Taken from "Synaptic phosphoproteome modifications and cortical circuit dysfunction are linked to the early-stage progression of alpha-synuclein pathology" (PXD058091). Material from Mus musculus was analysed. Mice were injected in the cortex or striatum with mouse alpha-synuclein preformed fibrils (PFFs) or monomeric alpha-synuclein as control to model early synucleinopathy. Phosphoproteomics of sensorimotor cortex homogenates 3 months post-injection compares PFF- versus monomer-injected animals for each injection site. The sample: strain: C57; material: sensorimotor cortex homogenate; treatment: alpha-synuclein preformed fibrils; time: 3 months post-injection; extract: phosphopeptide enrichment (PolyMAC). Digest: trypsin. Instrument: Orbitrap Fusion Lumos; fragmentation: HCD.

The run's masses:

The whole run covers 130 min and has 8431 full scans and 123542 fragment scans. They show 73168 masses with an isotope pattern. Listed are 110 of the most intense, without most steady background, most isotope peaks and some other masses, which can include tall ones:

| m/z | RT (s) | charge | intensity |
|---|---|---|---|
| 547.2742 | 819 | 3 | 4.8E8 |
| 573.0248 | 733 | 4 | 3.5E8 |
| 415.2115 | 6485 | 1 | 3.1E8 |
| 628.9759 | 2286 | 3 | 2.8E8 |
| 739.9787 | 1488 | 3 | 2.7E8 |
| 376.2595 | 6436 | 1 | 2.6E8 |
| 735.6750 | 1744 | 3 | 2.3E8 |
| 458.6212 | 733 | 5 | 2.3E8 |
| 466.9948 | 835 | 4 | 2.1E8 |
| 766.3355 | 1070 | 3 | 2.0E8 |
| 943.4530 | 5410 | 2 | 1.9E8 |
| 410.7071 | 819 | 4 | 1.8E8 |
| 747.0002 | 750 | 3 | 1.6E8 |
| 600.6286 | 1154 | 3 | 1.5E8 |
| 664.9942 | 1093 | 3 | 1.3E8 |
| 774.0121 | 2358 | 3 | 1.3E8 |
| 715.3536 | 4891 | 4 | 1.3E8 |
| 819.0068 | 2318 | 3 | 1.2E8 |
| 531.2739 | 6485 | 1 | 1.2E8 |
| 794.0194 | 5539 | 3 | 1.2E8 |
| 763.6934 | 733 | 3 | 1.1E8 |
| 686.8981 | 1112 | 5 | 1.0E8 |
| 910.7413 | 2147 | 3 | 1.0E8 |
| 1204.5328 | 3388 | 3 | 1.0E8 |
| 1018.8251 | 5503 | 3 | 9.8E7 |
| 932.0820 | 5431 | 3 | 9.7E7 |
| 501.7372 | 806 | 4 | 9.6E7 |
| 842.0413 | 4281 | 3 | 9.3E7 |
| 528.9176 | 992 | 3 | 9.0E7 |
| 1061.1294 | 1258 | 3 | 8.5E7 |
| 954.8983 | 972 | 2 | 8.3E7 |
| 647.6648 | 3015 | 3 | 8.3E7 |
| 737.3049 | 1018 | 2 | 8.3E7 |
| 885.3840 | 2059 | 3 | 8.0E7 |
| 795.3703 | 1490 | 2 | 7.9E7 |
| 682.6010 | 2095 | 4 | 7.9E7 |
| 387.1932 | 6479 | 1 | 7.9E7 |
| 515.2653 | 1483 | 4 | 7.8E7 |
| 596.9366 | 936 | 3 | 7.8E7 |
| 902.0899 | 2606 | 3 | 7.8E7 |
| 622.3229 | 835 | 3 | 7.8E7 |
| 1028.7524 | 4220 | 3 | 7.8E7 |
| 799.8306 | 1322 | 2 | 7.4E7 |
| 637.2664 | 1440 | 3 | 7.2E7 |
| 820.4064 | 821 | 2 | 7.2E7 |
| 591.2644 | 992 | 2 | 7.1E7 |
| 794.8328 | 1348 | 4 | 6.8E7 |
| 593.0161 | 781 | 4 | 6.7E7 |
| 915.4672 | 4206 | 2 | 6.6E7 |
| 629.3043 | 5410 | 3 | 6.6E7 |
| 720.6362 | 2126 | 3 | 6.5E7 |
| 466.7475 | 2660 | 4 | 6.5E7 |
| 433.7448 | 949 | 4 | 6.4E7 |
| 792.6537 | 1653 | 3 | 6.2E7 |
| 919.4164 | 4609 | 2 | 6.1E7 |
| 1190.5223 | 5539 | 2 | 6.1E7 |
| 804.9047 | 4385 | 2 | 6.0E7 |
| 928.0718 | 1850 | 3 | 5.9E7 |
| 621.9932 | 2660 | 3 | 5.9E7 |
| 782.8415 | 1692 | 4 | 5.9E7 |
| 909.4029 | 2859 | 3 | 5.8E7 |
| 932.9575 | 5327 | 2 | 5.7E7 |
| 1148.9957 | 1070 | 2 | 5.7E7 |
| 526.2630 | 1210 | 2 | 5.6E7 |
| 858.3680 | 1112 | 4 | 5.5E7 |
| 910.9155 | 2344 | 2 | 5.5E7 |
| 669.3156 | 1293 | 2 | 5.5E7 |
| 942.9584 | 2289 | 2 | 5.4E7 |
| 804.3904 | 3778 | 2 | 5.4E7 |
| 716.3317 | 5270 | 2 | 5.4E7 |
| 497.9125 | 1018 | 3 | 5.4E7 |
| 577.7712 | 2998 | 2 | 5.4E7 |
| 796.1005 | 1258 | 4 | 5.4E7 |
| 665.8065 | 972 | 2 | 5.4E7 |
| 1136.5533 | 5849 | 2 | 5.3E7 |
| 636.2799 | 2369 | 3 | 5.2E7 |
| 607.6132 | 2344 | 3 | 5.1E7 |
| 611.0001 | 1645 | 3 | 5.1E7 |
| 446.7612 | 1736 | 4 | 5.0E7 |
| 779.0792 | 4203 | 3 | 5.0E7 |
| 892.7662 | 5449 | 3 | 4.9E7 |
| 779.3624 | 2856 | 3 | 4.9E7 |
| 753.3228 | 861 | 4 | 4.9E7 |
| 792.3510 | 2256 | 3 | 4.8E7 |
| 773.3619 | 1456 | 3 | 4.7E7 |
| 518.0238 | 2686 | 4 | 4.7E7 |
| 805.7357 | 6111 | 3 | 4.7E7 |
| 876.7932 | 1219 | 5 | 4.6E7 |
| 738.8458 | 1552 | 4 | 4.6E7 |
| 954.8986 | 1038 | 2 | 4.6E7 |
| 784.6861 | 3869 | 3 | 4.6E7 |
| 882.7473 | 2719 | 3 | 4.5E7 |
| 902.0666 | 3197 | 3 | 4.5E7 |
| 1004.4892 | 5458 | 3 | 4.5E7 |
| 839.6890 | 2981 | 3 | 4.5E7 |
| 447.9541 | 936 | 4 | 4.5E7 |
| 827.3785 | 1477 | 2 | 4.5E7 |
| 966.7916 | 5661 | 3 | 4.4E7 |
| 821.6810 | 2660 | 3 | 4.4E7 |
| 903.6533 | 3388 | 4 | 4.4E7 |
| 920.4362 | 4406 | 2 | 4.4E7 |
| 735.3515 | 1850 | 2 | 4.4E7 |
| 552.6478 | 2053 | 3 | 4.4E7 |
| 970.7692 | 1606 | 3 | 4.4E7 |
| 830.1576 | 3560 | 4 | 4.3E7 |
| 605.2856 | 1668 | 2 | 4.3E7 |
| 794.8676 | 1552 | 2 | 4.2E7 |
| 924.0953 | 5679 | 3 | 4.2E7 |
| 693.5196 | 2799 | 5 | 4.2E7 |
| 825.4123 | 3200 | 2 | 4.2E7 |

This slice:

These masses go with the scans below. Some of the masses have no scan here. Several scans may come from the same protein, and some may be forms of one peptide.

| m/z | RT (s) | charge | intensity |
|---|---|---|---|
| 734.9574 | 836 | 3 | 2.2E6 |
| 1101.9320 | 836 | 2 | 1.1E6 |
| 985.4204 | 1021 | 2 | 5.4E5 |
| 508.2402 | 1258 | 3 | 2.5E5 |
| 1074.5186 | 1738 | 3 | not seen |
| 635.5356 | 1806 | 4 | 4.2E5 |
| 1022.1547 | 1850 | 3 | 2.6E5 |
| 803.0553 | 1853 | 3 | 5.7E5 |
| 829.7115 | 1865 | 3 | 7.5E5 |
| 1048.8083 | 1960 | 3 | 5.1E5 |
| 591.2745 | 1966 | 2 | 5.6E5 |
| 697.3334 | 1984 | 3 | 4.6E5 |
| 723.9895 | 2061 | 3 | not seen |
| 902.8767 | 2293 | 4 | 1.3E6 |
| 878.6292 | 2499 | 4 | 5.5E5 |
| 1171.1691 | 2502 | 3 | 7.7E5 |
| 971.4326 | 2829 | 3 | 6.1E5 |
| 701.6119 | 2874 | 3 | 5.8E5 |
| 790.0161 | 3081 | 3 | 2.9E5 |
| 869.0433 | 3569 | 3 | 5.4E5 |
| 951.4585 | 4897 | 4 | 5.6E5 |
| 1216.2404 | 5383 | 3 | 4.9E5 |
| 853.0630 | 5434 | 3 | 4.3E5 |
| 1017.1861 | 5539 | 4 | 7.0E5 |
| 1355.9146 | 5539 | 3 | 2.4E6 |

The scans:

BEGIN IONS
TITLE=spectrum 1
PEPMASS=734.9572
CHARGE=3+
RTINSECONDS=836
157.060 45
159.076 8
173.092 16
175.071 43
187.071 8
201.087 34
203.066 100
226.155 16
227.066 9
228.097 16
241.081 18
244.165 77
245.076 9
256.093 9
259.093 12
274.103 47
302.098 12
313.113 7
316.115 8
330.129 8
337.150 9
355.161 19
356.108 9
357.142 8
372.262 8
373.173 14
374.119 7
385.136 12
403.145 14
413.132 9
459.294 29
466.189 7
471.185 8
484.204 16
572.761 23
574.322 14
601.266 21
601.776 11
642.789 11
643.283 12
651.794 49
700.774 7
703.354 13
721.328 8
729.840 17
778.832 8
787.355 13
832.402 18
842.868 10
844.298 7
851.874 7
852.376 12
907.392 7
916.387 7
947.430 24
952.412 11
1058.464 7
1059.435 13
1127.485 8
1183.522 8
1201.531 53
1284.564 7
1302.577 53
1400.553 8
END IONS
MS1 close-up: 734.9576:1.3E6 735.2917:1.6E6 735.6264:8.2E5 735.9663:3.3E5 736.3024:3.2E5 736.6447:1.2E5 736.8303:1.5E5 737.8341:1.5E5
Hits:
- SDAEEDGVTGS[+79.9663]QDEEDSKPK: 99%
Protein: Calnexin (Canx, P35564)
Ions assigned: b2 = 203.066, y2 = 244.165, y12-H3PO4 = 1302.577, y11-H3PO4 = 1201.531, y12-H3PO4++ = 651.794, b3 = 274.103, a2 = 175.071, int. AE = 201.087, y4 = 459.294, y8 = 947.430, y10-H3PO4++ = 572.761, y11-H3PO4++ = 601.266, y7 = 832.402, int. EE-H2O = 241.081, y14-H3PO4++ = 729.840, int. AE-CO = 173.092, y2-H2O = 226.155, b4 = 403.145, y5 = 574.322, int. DGVT = 373.173, y6 = 703.354, y15-H3PO4++ = 787.355, int. EE = 259.093, int. EDG = 302.098, b4-H2O = 385.136, y16-H3PO4++ isotope = 852.376, int. ED-H2O = 227.066, b3-H2O = 256.093, int. ED = 245.076, int. EED-H2O = 356.108, int. DA = 187.071, int. TG = 159.076, int. AEE = 330.129, y12 = 1400.553, y3 = 372.262, y14++ = 778.832, int. DAE = 316.115, y16-H3PO4++ = 851.874, y17-H3PO4++ = 916.387, y12++ = 700.774, y9-NH3 = 1058.464, int. EED = 374.119

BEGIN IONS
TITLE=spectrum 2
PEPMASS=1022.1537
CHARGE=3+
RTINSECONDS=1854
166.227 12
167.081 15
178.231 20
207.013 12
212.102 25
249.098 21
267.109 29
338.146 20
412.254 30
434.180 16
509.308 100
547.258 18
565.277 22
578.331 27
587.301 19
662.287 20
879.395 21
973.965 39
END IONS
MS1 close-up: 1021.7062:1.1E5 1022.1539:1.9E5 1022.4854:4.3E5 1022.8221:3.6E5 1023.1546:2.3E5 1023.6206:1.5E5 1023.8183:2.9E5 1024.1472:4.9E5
Hits:
- EHANIDAQSGSQAPNPSTTISPGKS[+79.9663]PPPAK: 40%
- EHANIDAQSGSQAPNPSTTIS[+79.9663]PGKSPPPAK: 10%
Protein: NAD-dependent protein deacetylase sirtuin-2 (Sirt2, Q8VDQ8), if the peptide is right
Ions assigned (first sequence): y5 = 509.308, y4 = 412.254, b2 = 267.109, y6-H3PO4 = 578.331, int. PN = 212.102, b5 = 565.277, b8 = 879.395, b2-H2O = 249.098, b3 = 338.146, b6-H2O = 662.287, int. PSTTIS = 587.301, b5-H2O = 547.258, b4-H2O = 434.180

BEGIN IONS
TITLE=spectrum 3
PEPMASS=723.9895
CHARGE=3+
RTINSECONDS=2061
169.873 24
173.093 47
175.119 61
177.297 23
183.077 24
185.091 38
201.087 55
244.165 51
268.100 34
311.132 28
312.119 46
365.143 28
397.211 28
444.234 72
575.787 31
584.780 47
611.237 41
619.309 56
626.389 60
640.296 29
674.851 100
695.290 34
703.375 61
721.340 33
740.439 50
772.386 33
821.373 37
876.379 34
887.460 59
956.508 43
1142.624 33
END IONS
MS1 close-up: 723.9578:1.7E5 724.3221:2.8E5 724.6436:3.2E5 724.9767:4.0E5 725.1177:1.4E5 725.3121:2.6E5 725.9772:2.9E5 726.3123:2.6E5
Hits:
- EAEAQAAMEANSEGS[+79.9663]LTRPK: 60%
- EAEAQAAMEANSEGSLT[+79.9663]RPK: 25%
Protein: Complexin-1 (Cplx1, P63040)
Ions assigned (first sequence): b2 = 201.087, y2 = 244.165, y7-H3PO4 = 740.439, a2 = 173.093, y10++ = 584.780, b3-H2O = 312.119, y9-H3PO4 = 956.508, y15++ = 821.373, y16-H2O++ = 876.379, y15-H3PO4++ = 772.386, b2-H2O = 183.077

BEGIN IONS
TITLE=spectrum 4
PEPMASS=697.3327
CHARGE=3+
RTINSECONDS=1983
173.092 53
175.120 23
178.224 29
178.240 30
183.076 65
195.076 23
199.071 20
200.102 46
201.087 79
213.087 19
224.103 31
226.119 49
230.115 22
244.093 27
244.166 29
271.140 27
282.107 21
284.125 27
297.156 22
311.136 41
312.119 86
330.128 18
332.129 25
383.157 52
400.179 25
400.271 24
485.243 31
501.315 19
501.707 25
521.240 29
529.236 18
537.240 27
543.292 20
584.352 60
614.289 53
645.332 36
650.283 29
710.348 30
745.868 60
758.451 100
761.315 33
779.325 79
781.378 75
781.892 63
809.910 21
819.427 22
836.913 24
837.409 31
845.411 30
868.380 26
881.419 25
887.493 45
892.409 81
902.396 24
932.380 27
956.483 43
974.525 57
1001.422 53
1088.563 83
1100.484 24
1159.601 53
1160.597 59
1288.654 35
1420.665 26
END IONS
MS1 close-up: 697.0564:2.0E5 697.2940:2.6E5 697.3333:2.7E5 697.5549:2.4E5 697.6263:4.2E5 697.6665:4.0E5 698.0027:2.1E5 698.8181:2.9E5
Hits:
- EAEAQAAMEANSEGSLTRPK: 99%
Protein: Complexin-1 (Cplx1, P63040)
Ions assigned: y7 = 758.451, b3-H2O = 312.119, y10 = 1088.563, b2 = 201.087, y15++ = 781.378, b2-H2O = 183.076, y14++ = 745.868, y11 isotope = 1160.597, y9 = 974.525, y11 = 1159.601, a2 = 173.092, b4-H2O = 383.157, int. AQ = 200.102, y8 = 887.493, y12 = 1288.654, y16-NH3++ isotope = 837.409, y16++ = 845.411, y13++ = 710.348, y2 = 244.166, int. AQA = 271.140, int. AME = 332.129, int. AEAQ = 400.179, y16-NH3++ = 836.913, y3 = 400.271, y4 = 501.315, b3 = 330.128, b5 = 529.236

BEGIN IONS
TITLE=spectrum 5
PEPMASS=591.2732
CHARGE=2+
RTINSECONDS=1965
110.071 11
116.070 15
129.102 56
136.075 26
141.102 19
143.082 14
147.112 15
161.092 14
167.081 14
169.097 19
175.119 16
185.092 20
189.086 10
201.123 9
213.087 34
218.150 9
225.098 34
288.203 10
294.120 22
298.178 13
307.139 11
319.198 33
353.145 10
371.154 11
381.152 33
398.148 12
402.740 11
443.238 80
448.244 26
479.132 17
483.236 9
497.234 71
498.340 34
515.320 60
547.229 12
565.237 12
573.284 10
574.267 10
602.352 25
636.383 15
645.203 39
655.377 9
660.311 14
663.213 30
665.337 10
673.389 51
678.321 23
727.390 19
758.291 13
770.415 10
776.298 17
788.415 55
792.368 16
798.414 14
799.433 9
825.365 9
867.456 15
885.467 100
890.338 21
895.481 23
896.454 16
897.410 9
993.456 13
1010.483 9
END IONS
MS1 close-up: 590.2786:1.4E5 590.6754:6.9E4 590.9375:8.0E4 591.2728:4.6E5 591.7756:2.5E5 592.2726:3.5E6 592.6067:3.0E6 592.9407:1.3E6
Hits:
- STPAC[+57.0215]S[+79.9663]PILR: 99%
Protein: Protein Aster-B (Gramd1b, Q80TI0)
Ions assigned: y8++ = 497.234, y4 = 498.340, y8-H3PO4++ = 448.244, y8-H3PO4 = 895.481, y6-H3PO4 = 727.390, y1 = 175.119, a2 = 161.092, y8 = 993.456, b2 = 189.086, y2 = 288.203, y5 = 665.337, y6 = 825.365

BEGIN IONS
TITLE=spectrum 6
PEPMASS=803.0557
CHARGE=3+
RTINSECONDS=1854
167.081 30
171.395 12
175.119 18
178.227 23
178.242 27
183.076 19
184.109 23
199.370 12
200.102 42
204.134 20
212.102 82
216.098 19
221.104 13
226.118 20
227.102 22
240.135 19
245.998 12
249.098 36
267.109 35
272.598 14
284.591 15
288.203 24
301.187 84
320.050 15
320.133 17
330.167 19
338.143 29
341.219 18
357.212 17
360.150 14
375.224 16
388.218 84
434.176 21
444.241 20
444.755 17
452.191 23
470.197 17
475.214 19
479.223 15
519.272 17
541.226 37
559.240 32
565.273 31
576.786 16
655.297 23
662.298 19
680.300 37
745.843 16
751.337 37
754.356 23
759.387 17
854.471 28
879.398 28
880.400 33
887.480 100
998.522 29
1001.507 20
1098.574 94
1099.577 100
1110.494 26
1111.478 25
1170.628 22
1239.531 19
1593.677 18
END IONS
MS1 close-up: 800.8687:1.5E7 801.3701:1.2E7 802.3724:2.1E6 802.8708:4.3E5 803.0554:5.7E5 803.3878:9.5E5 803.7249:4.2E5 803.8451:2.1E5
Hits:
- EHANIDAQSGSQAPNPSTTISPGK: 99%
Protein: NAD-dependent protein deacetylase sirtuin-2 (Sirt2, Q8VDQ8)
Ions assigned: y11 isotope = 1099.577, y9 = 887.480, y11 = 1098.574, y4 = 388.218, y3 = 301.187, int. PN = 212.102, int. AQ = 200.102, b6 = 680.300, b7 = 751.337, b2-H2O = 249.098, b2 = 267.109, b5 = 565.273, b3 = 338.143, b8 = 879.398, b11 = 1110.494, b13++ = 655.297, int. PN-CO = 184.109, b4 = 452.191, b4-H2O = 434.176, y2 = 204.134, y9++ = 444.241, y10 = 1001.507, int. QS = 216.098, b6-H2O = 662.298, b3-H2O = 320.133, int. QSGS = 360.150

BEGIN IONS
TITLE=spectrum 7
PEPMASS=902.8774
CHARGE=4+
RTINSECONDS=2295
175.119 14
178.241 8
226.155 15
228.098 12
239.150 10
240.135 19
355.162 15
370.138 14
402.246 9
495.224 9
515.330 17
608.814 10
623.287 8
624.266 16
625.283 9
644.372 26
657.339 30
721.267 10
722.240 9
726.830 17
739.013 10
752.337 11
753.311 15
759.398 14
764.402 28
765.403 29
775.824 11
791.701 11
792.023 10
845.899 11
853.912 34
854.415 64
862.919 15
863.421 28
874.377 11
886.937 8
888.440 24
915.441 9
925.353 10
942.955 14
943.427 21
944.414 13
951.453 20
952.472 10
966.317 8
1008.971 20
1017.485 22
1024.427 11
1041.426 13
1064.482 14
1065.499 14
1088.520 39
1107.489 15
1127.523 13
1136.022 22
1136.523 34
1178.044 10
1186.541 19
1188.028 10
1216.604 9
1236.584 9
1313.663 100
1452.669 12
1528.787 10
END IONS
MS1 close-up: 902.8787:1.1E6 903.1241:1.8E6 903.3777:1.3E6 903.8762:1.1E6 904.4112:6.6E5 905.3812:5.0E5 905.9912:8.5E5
Hits:
- QKS[+79.9663]DAEEDGVTGS[+79.9663]QDEEDSKPKAEEDEILNR: 90%
- QKS[+79.9663]DAEEDGVT[+79.9663]GSQDEEDSKPKAEEDEILNR: 10%
Protein: Calnexin (Canx, P35564)
Ions assigned (first sequence): y11 = 1313.663, y9 = 1088.520, y20-H3PO4++ isotope = 1136.523, y11++ = 657.339, y5 = 644.372, y7 = 888.440, y8 = 1017.485, y20-H3PO4++ = 1136.022, y16++ = 951.453, y17++ = 1008.971, b2-NH3 = 240.135, y21-H3PO4++ = 1186.541, y4 = 515.330, int. KP = 226.155, y18-NH3++ = 1064.482, b6++ = 370.138, y6 = 759.398, y1 = 175.119, b2-H2O = 239.150, y10++ = 608.814, y13 = 1528.787, b6-NH3 = 722.240, y3 = 402.246, y10 = 1216.604, b8-NH3 = 966.317, y15++ = 886.937

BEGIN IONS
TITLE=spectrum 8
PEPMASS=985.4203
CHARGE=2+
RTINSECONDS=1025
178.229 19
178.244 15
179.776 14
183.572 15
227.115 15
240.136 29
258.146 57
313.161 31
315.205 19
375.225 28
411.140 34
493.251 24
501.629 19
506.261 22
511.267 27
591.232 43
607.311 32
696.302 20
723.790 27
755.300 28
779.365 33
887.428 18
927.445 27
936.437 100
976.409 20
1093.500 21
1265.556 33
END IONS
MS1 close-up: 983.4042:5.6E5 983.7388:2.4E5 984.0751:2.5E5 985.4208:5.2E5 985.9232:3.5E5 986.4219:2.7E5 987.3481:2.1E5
Hits:
- SRS[+79.9663]PTPQNQDGDTMVEK: 85%
Protein: Protein Aster-B (Gramd1b, Q80TI0)
Ions assigned: p-H3PO4++ = 936.437, y2-H2O = 258.146, b5-H2O = 591.232, b3 = 411.140, y7 = 779.365, b12-H3PO4 = 1265.556, y5 = 607.311, b3-H3PO4 = 313.161, y3 = 375.225, b13-H2O++ = 723.790, b5-H3PO4 = 511.267, y4 = 506.261, b10-H3PO4 = 1093.500, p-H2O++ = 976.409, b2-NH3 = 227.115

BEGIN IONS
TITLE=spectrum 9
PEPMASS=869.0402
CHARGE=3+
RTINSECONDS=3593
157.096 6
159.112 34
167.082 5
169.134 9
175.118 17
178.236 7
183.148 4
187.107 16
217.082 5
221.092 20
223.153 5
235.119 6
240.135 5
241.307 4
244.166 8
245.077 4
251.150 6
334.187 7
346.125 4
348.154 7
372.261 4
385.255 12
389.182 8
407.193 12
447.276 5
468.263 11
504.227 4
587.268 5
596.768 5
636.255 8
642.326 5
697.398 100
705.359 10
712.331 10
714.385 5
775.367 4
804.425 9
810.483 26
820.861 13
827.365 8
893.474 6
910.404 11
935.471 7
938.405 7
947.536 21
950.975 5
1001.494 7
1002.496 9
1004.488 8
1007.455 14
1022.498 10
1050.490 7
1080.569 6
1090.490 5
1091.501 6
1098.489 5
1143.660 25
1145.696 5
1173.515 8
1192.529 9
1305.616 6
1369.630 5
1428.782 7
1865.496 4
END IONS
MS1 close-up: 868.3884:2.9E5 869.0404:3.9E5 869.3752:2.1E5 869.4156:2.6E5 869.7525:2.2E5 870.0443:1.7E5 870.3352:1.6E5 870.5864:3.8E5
Hits:
- VPHLEEVMSPVTT[+79.9663]PT[+79.9663]DEDVGHR: 80%
- VPHLEEVMSPVT[+79.9663]TPT[+79.9663]DEDVGHR: 15%
Protein: Protein Aster-B (Gramd1b, Q80TI0)
Ions assigned (first sequence): y1 = 175.118, y9-H3PO4 = 1007.455, y4 = 468.263, y8-H3PO4 = 910.404, b9 = 1022.498, y6 = 712.331, b6 = 705.359, a2 = 169.134, b7 = 804.425, y7 = 827.365, b9-H2O = 1004.488, b3 = 334.187, y6-NH3++ = 348.154, b8 = 935.471, b20-H3PO4++ = 1098.489, b4 = 447.276, y9-H3PO4++ = 504.227

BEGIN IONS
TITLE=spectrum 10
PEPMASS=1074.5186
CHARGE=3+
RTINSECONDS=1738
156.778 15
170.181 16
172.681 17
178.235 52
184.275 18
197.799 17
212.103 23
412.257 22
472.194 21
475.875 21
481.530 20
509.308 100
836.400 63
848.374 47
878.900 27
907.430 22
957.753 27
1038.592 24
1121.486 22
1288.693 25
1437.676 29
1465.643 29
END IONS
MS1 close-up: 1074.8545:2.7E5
Hits:
- REHANIDAQSGSQAPNPSTTISPGKS[+79.9663]PPPAK at M+1: 25%
- REHANIDAQSGSQAPNPSTTIS[+79.9663]PGKSPPPAK at M+1: 10%
- REHANIDAQS[+79.9663]GSQAPNPSTTISPGKSPPPAK at M+1: 5%
- REHANIDAQSGS[+79.9663]QAPNPSTTISPGKSPPPAK at M+1: 5%
Protein: NAD-dependent protein deacetylase sirtuin-2 (Sirt2, Q8VDQ8), if the peptide is right
Ions assigned (first sequence): y5 = 509.308, b7 = 836.400, b17-NH3++ = 878.900, y4 = 412.257, b8 = 907.430

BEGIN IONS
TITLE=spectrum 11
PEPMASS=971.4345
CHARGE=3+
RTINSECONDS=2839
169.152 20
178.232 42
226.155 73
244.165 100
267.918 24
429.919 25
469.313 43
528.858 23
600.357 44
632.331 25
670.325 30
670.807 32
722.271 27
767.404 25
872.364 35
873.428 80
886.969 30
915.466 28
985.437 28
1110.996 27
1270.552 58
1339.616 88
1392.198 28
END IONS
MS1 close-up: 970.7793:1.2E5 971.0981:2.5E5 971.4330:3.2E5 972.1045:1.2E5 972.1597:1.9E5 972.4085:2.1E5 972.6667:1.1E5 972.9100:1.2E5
Hits:
- QADSETKEIITEEPS[+79.9663]EEEADMPKPK at M+1: 60%
Protein: Nucleolar RNA helicase 2 (Ddx21, Q9JIK5), if the peptide is right
Ions assigned: y2 = 244.165, y12-H3PO4 = 1339.616, y2-H2O = 226.155, y5 = 600.357, y4 = 469.313, b8-NH3 = 872.364, y12-H3PO4++ = 670.325, y8 = 915.466, b9-NH3 = 985.437

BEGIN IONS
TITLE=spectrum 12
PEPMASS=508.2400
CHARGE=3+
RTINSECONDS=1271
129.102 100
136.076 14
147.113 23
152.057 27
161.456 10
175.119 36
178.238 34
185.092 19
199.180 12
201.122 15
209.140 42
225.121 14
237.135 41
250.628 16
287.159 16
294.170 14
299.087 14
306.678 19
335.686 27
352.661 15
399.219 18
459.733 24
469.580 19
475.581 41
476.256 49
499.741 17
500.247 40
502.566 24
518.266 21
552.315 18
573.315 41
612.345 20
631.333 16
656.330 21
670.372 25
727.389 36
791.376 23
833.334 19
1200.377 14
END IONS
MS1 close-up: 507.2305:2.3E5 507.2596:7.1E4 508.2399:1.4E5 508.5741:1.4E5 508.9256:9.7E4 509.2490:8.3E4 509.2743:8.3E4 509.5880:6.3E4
Hits:
- HRHS[+79.9663]PTGPPGFPR: 98%
Protein: RNA-binding protein 10 (Rbm10, Q99KG3)
Ions assigned: y4 = 476.256, y5 = 573.315, p-H3PO4+++ = 475.581, b4-H3PO4 = 500.247, y7 = 727.389, y1 = 175.119, y6++ = 335.686, y6 = 670.372, p-NH3+++ = 502.566, b4-H3PO4++ = 250.628, y5++ = 287.159, b2 = 294.170

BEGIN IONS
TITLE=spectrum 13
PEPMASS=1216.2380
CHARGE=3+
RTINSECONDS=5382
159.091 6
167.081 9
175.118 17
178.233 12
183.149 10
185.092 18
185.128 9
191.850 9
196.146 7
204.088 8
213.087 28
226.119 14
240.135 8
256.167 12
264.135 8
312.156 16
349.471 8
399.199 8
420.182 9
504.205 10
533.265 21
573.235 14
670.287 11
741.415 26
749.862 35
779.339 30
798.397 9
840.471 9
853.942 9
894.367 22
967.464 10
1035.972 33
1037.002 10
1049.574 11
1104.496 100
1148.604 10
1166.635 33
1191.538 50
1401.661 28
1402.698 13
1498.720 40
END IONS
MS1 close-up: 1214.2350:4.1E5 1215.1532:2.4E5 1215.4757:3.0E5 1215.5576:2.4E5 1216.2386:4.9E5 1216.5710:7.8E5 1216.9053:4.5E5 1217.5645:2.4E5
Hits:
- LAALKDEPQTVPDVPSFGDS[+79.9663]PPLSPIDMDTQER at M+1: 60%
- LAALKDEPQTVPDVPS[+79.9663]FGDSPPLSPIDMDTQER at M+1: 25%
Protein: Transcription factor JunD (Jund, P15066)
Ions assigned (first sequence): y9 = 1104.496, y10 = 1191.538, y13 = 1498.720, y13++ = 749.862, y19-H3PO4++ = 1035.972, b11 = 1166.635, y6 = 779.339, int. PD = 213.087, y12 = 1401.661, b7 = 741.415, y7 = 894.367, y4 = 533.265, int. PS = 185.092, y1 = 175.118, int. VPD = 312.156, int. PQ = 226.119, b3 = 256.167, b10-H2O = 1049.574, int. PSFGD = 504.205, b2 = 185.128, int. PS-H2O = 167.081

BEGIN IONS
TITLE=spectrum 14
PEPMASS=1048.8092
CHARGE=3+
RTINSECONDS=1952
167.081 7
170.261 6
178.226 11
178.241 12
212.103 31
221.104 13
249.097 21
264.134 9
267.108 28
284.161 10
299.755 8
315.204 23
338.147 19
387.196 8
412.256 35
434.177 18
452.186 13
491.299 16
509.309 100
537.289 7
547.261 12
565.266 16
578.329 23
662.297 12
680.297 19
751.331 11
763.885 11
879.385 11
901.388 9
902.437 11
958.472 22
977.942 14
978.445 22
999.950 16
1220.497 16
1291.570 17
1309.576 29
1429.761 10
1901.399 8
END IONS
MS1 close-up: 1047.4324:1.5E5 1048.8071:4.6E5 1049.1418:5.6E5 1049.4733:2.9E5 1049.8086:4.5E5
Relative to scan 6, this peptide measures about 737.26 Da heavier. Recurring here: scan 6's b2, b3, b4, b5, b6, b7 and b8.
Hits:
- EHANIDAQSGSQAPNPSTTIS[+79.9663]PGKS[+79.9663]PPPAK: 60%
- EHANIDAQSGSQAPNPS[+79.9663]TTISPGKS[+79.9663]PPPAK: 15%
- EHANIDAQSGSQAPNPSTT[+79.9663]ISPGKS[+79.9663]PPPAK: 10%
- EHANIDAQSGSQAPNPST[+79.9663]TISPGKS[+79.9663]PPPAK: 5%
Protein: NAD-dependent protein deacetylase sirtuin-2 (Sirt2, Q8VDQ8)
Ions assigned (first sequence): y5 = 509.309, y4 = 412.256, int. PN = 212.103, b13 = 1309.576, b2 = 267.108, y6-H3PO4 = 578.329, y3 = 315.204, y9 = 958.472, b2-H2O = 249.097, b6 = 680.297, b3 = 338.147, b4-H2O = 434.177, b13-H2O = 1291.570, b5 = 565.266, b4 = 452.186, b5-H2O = 547.261, b6-H2O = 662.297, b8 = 879.385, b7 = 751.331, y15-H3PO4++ = 763.885

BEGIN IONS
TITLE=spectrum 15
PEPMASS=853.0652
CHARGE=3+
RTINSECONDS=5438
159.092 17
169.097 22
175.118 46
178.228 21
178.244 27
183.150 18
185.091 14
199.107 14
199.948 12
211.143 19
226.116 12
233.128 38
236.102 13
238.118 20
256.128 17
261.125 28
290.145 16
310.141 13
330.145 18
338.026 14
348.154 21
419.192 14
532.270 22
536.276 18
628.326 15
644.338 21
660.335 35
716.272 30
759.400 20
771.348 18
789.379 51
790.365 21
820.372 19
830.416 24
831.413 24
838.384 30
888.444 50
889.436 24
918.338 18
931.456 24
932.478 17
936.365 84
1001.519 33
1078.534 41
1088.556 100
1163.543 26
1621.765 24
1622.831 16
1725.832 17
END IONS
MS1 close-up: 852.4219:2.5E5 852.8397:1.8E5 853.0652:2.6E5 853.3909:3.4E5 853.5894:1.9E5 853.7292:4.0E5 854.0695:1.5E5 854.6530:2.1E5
Hits:
- HS[+79.9663]QSLTMAPYSSVSLVEQLEDR: 45%
- HSQS[+79.9663]LTMAPYSSVSLVEQLEDR: 40%
- HSQSLT[+79.9663]MAPYSSVSLVEQLEDR: 5%
Protein: Protein FAM81A (Fam81a, Q3UXZ6)
Ions assigned (first sequence): y9 = 1088.556, b8 = 936.365, y6 = 789.379, y7 = 888.444, y1 = 175.118, int. PY-CO = 233.128, y5 = 660.335, y8 = 1001.519, b6-H2O = 716.272, b8-H3PO4 = 838.384, int. PY = 261.125, y4 = 532.270, int. AP = 169.097, int. PYS = 348.154, b8-H2O = 918.338, int. PYS-H2O = 330.145, y6-H2O = 771.348, y9-NH3++ = 536.276, y2 = 290.145, y3 = 419.192

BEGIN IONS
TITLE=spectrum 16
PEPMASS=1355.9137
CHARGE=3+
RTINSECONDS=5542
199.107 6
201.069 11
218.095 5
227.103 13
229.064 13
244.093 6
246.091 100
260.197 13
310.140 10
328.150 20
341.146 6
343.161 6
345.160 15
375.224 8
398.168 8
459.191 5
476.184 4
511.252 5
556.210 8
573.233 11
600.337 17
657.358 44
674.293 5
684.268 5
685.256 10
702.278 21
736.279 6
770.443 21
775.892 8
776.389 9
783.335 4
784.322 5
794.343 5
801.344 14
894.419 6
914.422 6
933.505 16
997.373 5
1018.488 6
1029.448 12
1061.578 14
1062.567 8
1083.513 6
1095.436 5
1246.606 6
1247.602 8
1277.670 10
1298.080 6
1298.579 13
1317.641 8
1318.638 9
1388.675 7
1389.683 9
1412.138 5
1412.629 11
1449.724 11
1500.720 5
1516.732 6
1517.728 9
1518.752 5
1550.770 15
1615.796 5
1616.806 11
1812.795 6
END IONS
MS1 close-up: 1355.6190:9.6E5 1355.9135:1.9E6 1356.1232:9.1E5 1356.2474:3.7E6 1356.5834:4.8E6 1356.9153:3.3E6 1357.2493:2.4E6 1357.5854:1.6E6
Hits:
- MNVPETMNEVLDMS[+79.9663]DDEGEDAITGDTDKYLGPQDLK: 85%
Protein: Ankyrin 3, epithelial (Ank3, S4R1S2)
Ions assigned: b2 = 246.091, y6 = 657.358, y7 = 770.443, int. PETMNE = 702.278, int. PET = 328.150, y5 = 600.337, y8 = 933.505, y14 = 1550.770, b3 = 345.160, b2-NH3 = 229.064, int. PE = 227.103, y2 = 260.197, y24-H3PO4++ isotope = 1298.579, int. PETMN = 573.233, y26-H3PO4++ isotope = 1412.629, y13 = 1449.724, y11 = 1277.670, int. PET-H2O = 310.140, y14++ isotope = 776.389, y3 = 375.224, y14++ = 775.892, int. GPQD = 398.168, int. PE-CO = 199.107, y24-H3PO4++ = 1298.080, int. PQD = 341.146, int. NEV = 343.161, int. NE = 244.093, y19++ = 1018.488, y26-H3PO4++ = 1412.138, a2 = 218.095, int. PETM = 459.191, int. ETMN = 476.184

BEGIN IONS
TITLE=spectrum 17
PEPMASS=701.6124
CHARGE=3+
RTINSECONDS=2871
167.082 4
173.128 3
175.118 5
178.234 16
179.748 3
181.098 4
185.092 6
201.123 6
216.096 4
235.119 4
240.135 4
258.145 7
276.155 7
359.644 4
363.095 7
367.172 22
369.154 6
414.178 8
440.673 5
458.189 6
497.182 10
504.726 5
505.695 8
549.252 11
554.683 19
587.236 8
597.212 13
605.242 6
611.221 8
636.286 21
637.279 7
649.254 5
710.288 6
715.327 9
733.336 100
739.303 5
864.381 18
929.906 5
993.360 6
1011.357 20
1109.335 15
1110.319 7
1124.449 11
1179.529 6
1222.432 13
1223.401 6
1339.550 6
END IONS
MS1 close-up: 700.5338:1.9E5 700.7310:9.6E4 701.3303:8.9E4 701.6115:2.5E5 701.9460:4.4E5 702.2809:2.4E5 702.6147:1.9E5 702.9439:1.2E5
Hits:
- QSS[+79.9663]FPHC[+57.0215]SDLMPSGSEEK: 80%
- QS[+79.9663]SFPHC[+57.0215]SDLMPSGSEEK: 15%
Protein: Potassium voltage-gated channel subfamily A member 4 (Kcna4, Q61423)
Ions assigned (first sequence): y7 = 733.336, y7++ = 367.172, y6 = 636.286, b8 = 1011.357, b9-H2O++ = 554.683, y8 = 864.381, b9-NH3 = 1109.335, int. PHC[+57.0215]SD = 597.212, b10-NH3 = 1222.432, y5 = 549.252, y7-H2O = 715.327, b10-H2O++ = 611.221, y2 = 276.155, int. C[+57.0215]SD = 363.095, y2-H2O = 258.145, y11 = 1179.529, y12 = 1339.550, int. PS = 185.092, int. PSGSE = 458.189, int. PHC[+57.0215]SDL = 710.288, int. PS-H2O = 167.082, int. PH = 235.119, b2 = 216.096

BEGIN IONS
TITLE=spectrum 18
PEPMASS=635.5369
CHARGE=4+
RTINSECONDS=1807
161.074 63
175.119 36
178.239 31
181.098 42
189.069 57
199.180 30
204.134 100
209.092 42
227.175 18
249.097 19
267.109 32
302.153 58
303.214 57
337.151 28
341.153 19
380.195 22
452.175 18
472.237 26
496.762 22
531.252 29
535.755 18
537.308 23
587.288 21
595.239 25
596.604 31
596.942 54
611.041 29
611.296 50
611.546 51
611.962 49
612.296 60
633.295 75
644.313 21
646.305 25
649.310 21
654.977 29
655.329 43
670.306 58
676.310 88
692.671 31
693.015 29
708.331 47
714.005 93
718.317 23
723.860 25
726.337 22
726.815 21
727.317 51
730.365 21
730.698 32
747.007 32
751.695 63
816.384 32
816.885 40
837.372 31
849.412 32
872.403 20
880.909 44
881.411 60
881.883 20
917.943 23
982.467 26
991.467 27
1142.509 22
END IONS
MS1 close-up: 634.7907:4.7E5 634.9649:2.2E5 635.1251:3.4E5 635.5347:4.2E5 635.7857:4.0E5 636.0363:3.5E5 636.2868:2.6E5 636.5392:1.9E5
Hits:
- GMIIEHEGDRPAS[+79.9663]KTEIEM[+15.9949]DGK: 70%
- GMIIEHEGDRPASKT[+79.9663]EIEM[+15.9949]DGK: 15%
Protein: Sodium/calcium exchanger 1 (Slc8a1, P70414)
Ions assigned (first sequence): y2 = 204.134, a2 = 161.074, y16-H3PO4++ isotope = 881.411, b3 = 302.153, b2 = 189.069, p-H3PO4++++ 2nd isotope = 611.546, p-H3PO4++++ isotope = 611.296, y16-H3PO4++ = 880.909, y15-H3PO4++ isotope = 816.885, y15-H3PO4++ = 816.384, y7 = 837.372, p-H3PO4++++ = 611.041, y5 = 595.239, int. IEH = 380.195, y13-H3PO4++ = 730.365

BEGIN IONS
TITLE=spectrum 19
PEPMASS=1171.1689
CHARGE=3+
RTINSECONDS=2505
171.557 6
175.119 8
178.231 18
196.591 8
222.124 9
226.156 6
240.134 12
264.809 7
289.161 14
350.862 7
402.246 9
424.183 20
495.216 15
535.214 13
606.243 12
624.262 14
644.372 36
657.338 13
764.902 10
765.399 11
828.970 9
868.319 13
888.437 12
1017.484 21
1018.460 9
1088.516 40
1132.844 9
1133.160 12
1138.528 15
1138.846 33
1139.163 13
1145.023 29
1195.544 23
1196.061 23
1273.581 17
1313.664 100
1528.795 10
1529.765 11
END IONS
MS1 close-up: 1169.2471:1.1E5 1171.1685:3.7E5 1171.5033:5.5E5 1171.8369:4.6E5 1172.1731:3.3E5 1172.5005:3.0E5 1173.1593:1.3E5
Compared with scan 7, the neutral mass is about 97.00 Da lighter. Shared peaks include scan 7's y3, y5, y7, y8, y9, y11, y11++ and y13.
Hits:
- [-17.0265]-QKS[+79.9663]DAEEDGVTGSQDEEDSKPKAEEDEILNR: 99%
Protein: Calnexin (Canx, P35564)
Ions assigned: y11 = 1313.664, y9 = 1088.516, y5 = 644.372, y20++ = 1145.023, y21++ = 1195.544, y8 = 1017.484, b4-H3PO4 = 424.183, y23++ = 1273.581, b5-H3PO4 = 495.216, b6-H3PO4 = 624.262, y2 = 289.161, y11++ = 657.338, b2 = 240.134, y7 = 888.437, y13++ isotope = 765.399, y13++ = 764.902, y13 = 1528.795, b2-H2O = 222.124, y3 = 402.246, y1 = 175.119, int. KP = 226.156

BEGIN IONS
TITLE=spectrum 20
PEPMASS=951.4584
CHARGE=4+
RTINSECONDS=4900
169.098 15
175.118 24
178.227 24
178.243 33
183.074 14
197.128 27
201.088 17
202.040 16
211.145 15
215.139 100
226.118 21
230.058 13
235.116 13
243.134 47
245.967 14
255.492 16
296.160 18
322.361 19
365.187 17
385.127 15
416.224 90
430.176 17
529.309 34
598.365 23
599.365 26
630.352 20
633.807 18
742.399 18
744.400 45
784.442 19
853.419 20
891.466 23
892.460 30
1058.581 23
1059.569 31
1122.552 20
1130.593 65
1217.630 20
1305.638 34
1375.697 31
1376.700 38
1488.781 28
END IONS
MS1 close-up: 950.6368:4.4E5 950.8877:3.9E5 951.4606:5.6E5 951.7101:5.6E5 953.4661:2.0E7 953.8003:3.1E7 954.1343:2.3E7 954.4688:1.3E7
Hits:
- ELASPLALTPRAS[+79.9663]PQHS[+79.9663]PHYLASSPAAFNTLPSGR at M+1: 20%
- ELAS[+79.9663]PLALTPRASPQHS[+79.9663]PHYLASSPAAFNTLPSGR at M+1: 15%
- ELASPLALT[+79.9663]PRASPQHS[+79.9663]PHYLASSPAAFNTLPSGR at M+1: 15%
- ELAS[+79.9663]PLALTPRAS[+79.9663]PQHSPHYLASSPAAFNTLPSGR at M+1: 10%
Protein: Nuclear pore membrane glycoprotein 210 (Nup210, Q9QY81), if the peptide is right
Ions assigned (first sequence): a2 = 215.139, y4 = 416.224, y11 = 1130.593, b2 = 243.134, y7 = 744.400, y14 isotope = 1376.700, y5 = 529.309, y14 = 1375.697, y15 = 1488.781, y1 = 175.118, y8 = 891.466, int. PQ = 226.118, y12 = 1217.630, y6 = 630.352, b3-H2O = 296.160, int. PL = 211.145, int. PA = 169.098

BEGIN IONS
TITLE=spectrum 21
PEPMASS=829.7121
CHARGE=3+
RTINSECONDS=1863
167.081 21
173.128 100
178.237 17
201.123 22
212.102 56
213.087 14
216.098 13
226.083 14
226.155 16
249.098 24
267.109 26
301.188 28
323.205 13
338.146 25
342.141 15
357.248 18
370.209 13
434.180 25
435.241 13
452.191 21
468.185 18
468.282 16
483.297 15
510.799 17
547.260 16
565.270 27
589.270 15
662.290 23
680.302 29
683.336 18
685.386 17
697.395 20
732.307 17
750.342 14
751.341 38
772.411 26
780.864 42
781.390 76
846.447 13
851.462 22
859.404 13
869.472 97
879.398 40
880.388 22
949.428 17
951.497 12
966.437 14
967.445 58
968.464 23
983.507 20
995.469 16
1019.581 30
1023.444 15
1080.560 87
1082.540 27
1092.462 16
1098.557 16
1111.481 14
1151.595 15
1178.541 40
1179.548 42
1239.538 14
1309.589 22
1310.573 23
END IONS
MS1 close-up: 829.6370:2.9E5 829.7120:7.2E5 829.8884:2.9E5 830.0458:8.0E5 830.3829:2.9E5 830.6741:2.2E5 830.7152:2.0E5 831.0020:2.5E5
Relative to scan 6, this peptide measures about 79.97 Da heavier. Shared peaks include that scan's b2, b3, b4, b5, b6, b7, b8 and y3. Moved by the same mass: that scan's y4 to 468.185, y9 to 967.445, y11 to 1178.541.
Hits:
- EHANIDAQSGSQAPNPSTTIS[+79.9663]PGK: 99%
Protein: NAD-dependent protein deacetylase sirtuin-2 (Sirt2, Q8VDQ8)
Ions assigned: y9-H3PO4 = 869.472, y11-H3PO4 = 1080.560, y9 = 967.445, int. PN = 212.102, y23++ = 1179.548, b8 = 879.398, y11 = 1178.541, b7 = 751.341, b6 = 680.302, y3 = 301.188, b5 = 565.270, b2 = 267.109, y8-H3PO4 = 772.411, b3 = 338.146, b4-H2O = 434.180, b2-H2O = 249.098, b6-H2O = 662.290, b13 = 1309.589, b4 = 452.191, y10-H3PO4 = 983.507, y4 = 468.185, y9-H2O = 949.428, y7-H3PO4 = 685.386, b5-H2O = 547.260, b11-H2O = 1092.462, y12-H3PO4 = 1151.595, y5-H3PO4 = 483.297, b10 = 1023.444, b9 = 966.437, y4-NH3++ = 226.083, y4-H3PO4 = 370.209, int. QS = 216.098, y9-H3PO4++ = 435.241

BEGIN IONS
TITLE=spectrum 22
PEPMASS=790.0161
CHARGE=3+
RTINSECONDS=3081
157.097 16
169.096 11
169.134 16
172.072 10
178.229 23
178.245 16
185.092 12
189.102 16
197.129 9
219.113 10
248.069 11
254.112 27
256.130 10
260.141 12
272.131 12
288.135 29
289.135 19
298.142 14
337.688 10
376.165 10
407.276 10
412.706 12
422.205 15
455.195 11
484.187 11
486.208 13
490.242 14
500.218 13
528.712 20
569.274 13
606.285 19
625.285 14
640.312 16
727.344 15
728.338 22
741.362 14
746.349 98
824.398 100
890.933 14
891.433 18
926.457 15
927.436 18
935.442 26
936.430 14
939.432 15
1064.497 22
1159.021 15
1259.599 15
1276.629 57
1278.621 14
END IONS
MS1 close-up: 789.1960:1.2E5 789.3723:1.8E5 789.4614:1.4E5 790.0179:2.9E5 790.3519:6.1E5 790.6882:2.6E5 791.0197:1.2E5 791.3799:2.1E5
Hits:
- TT[+79.9663]SFAESC[+57.0215]KPVQQPSAFGSMK: 35%
- T[+79.9663]TSFAESC[+57.0215]KPVQQPSAFGSMK: 30%
- TTS[+79.9663]FAESC[+57.0215]KPVQQPSAFGSMK: 15%
- TTSFAES[+79.9663]C[+57.0215]KPVQQPSAFGSMK: 5%
Protein: Glycogen synthase kinase-3 beta (Gsk3b, Q9WV60)
Ions assigned (first sequence): y8 = 824.398, y12 = 1276.629, y9-NH3 = 935.442, y16++ isotope = 891.433, y6 = 640.312, y4 = 422.205, y12-NH3 = 1259.599, y7 = 727.344, y17++ = 926.457, y16++ = 890.933, y5 = 569.274, y2-H2O = 260.141, y8++ = 412.706, b2-H3PO4 = 185.092, int. SC[+57.0215]K = 376.165, int. PSA = 256.130

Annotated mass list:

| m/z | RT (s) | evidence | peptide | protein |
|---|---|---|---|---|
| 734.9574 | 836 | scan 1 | SDAEEDGVTGS[+79.9663]QDEEDSKPK | Canx |
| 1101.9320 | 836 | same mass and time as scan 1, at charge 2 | SDAEEDGVTGS[+79.9663]QDEEDSKPK | Canx |
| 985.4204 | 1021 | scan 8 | SRS[+79.9663]PTPQNQDGDTMVEK | Gramd1b |
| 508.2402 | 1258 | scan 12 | HRHS[+79.9663]PTGPPGFPR | Rbm10 |
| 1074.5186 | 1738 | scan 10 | REHANIDAQSGSQAPNPSTTISPGKS[+79.9663]PPPAK at M+1 (only a guess) | Sirt2, if the peptide is right |
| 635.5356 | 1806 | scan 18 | GMIIEHEGDRPAS[+79.9663]KTEIEM[+15.9949]DGK (site uncertain) | Slc8a1 |
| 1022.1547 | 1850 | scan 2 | EHANIDAQSGSQAPNPSTTISPGKS[+79.9663]PPPAK (only a guess) | Sirt2, if the peptide is right |
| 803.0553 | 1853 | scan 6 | EHANIDAQSGSQAPNPSTTISPGK | Sirt2 |
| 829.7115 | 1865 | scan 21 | EHANIDAQSGSQAPNPSTTIS[+79.9663]PGK | Sirt2 |
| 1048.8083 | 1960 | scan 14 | EHANIDAQSGSQAPNPSTTIS[+79.9663]PGKS[+79.9663]PPPAK (site uncertain) | Sirt2 |
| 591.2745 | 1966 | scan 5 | STPAC[+57.0215]S[+79.9663]PILR | Gramd1b |
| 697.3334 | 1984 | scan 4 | EAEAQAAMEANSEGSLTRPK | Cplx1 |
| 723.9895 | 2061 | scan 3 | EAEAQAAMEANSEGS[+79.9663]LTRPK (site uncertain) | Cplx1 |
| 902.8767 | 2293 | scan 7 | QKS[+79.9663]DAEEDGVTGS[+79.9663]QDEEDSKPKAEEDEILNR (site uncertain) | Canx |
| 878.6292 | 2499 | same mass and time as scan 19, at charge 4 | [-17.0265]-QKS[+79.9663]DAEEDGVTGSQDEEDSKPKAEEDEILNR | Canx |
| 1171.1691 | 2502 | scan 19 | [-17.0265]-QKS[+79.9663]DAEEDGVTGSQDEEDSKPKAEEDEILNR | Canx |
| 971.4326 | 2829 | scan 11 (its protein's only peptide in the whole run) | QADSETKEIITEEPS[+79.9663]EEEADMPKPK at M+1 (uncertain) | Ddx21, if the peptide is right (rests on one peptide) |
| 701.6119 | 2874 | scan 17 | QSS[+79.9663]FPHC[+57.0215]SDLMPSGSEEK (site uncertain) | Kcna4 |
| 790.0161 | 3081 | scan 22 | TT[+79.9663]SFAESC[+57.0215]KPVQQPSAFGSMK (site uncertain) | Gsk3b |
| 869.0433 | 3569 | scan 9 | VPHLEEVMSPVTT[+79.9663]PT[+79.9663]DEDVGHR (site uncertain) | Gramd1b |
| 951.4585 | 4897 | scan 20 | ELASPLALTPRAS[+79.9663]PQHS[+79.9663]PHYLASSPAAFNTLPSGR at M+1 (only a guess) | Nup210, if the peptide is right |
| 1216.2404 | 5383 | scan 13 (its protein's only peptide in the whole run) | LAALKDEPQTVPDVPSFGDS[+79.9663]PPLSPIDMDTQER at M+1 (site uncertain) | Jund (rests on one peptide) |
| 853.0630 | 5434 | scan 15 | HS[+79.9663]QSLTMAPYSSVSLVEQLEDR (site uncertain) | Fam81a |
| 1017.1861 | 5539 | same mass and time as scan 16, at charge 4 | MNVPETMNEVLDMS[+79.9663]DDEGEDAITGDTDKYLGPQDLK | Ank3 |
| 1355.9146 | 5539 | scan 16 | MNVPETMNEVLDMS[+79.9663]DDEGEDAITGDTDKYLGPQDLK | Ank3 |

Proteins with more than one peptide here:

- Scans 1, 7 and 19: 2 peptides of Calnexin (Canx, P35564). These scans cover residues 551-581 of its 591 residues.
- Scans 5, 8 and 9: 3 peptides of Protein Aster-B (Gramd1b, Q80TI0). These scans cover residues 16-25, 28-44 and 573-594 of its 738 residues.
- Scans 6, 14 and 21: 2 peptides of NAD-dependent protein deacetylase sirtuin-2 (Sirt2, Q8VDQ8). These scans cover residues 348-377 of its 389 residues. Scans 2 and 10 may belong here too.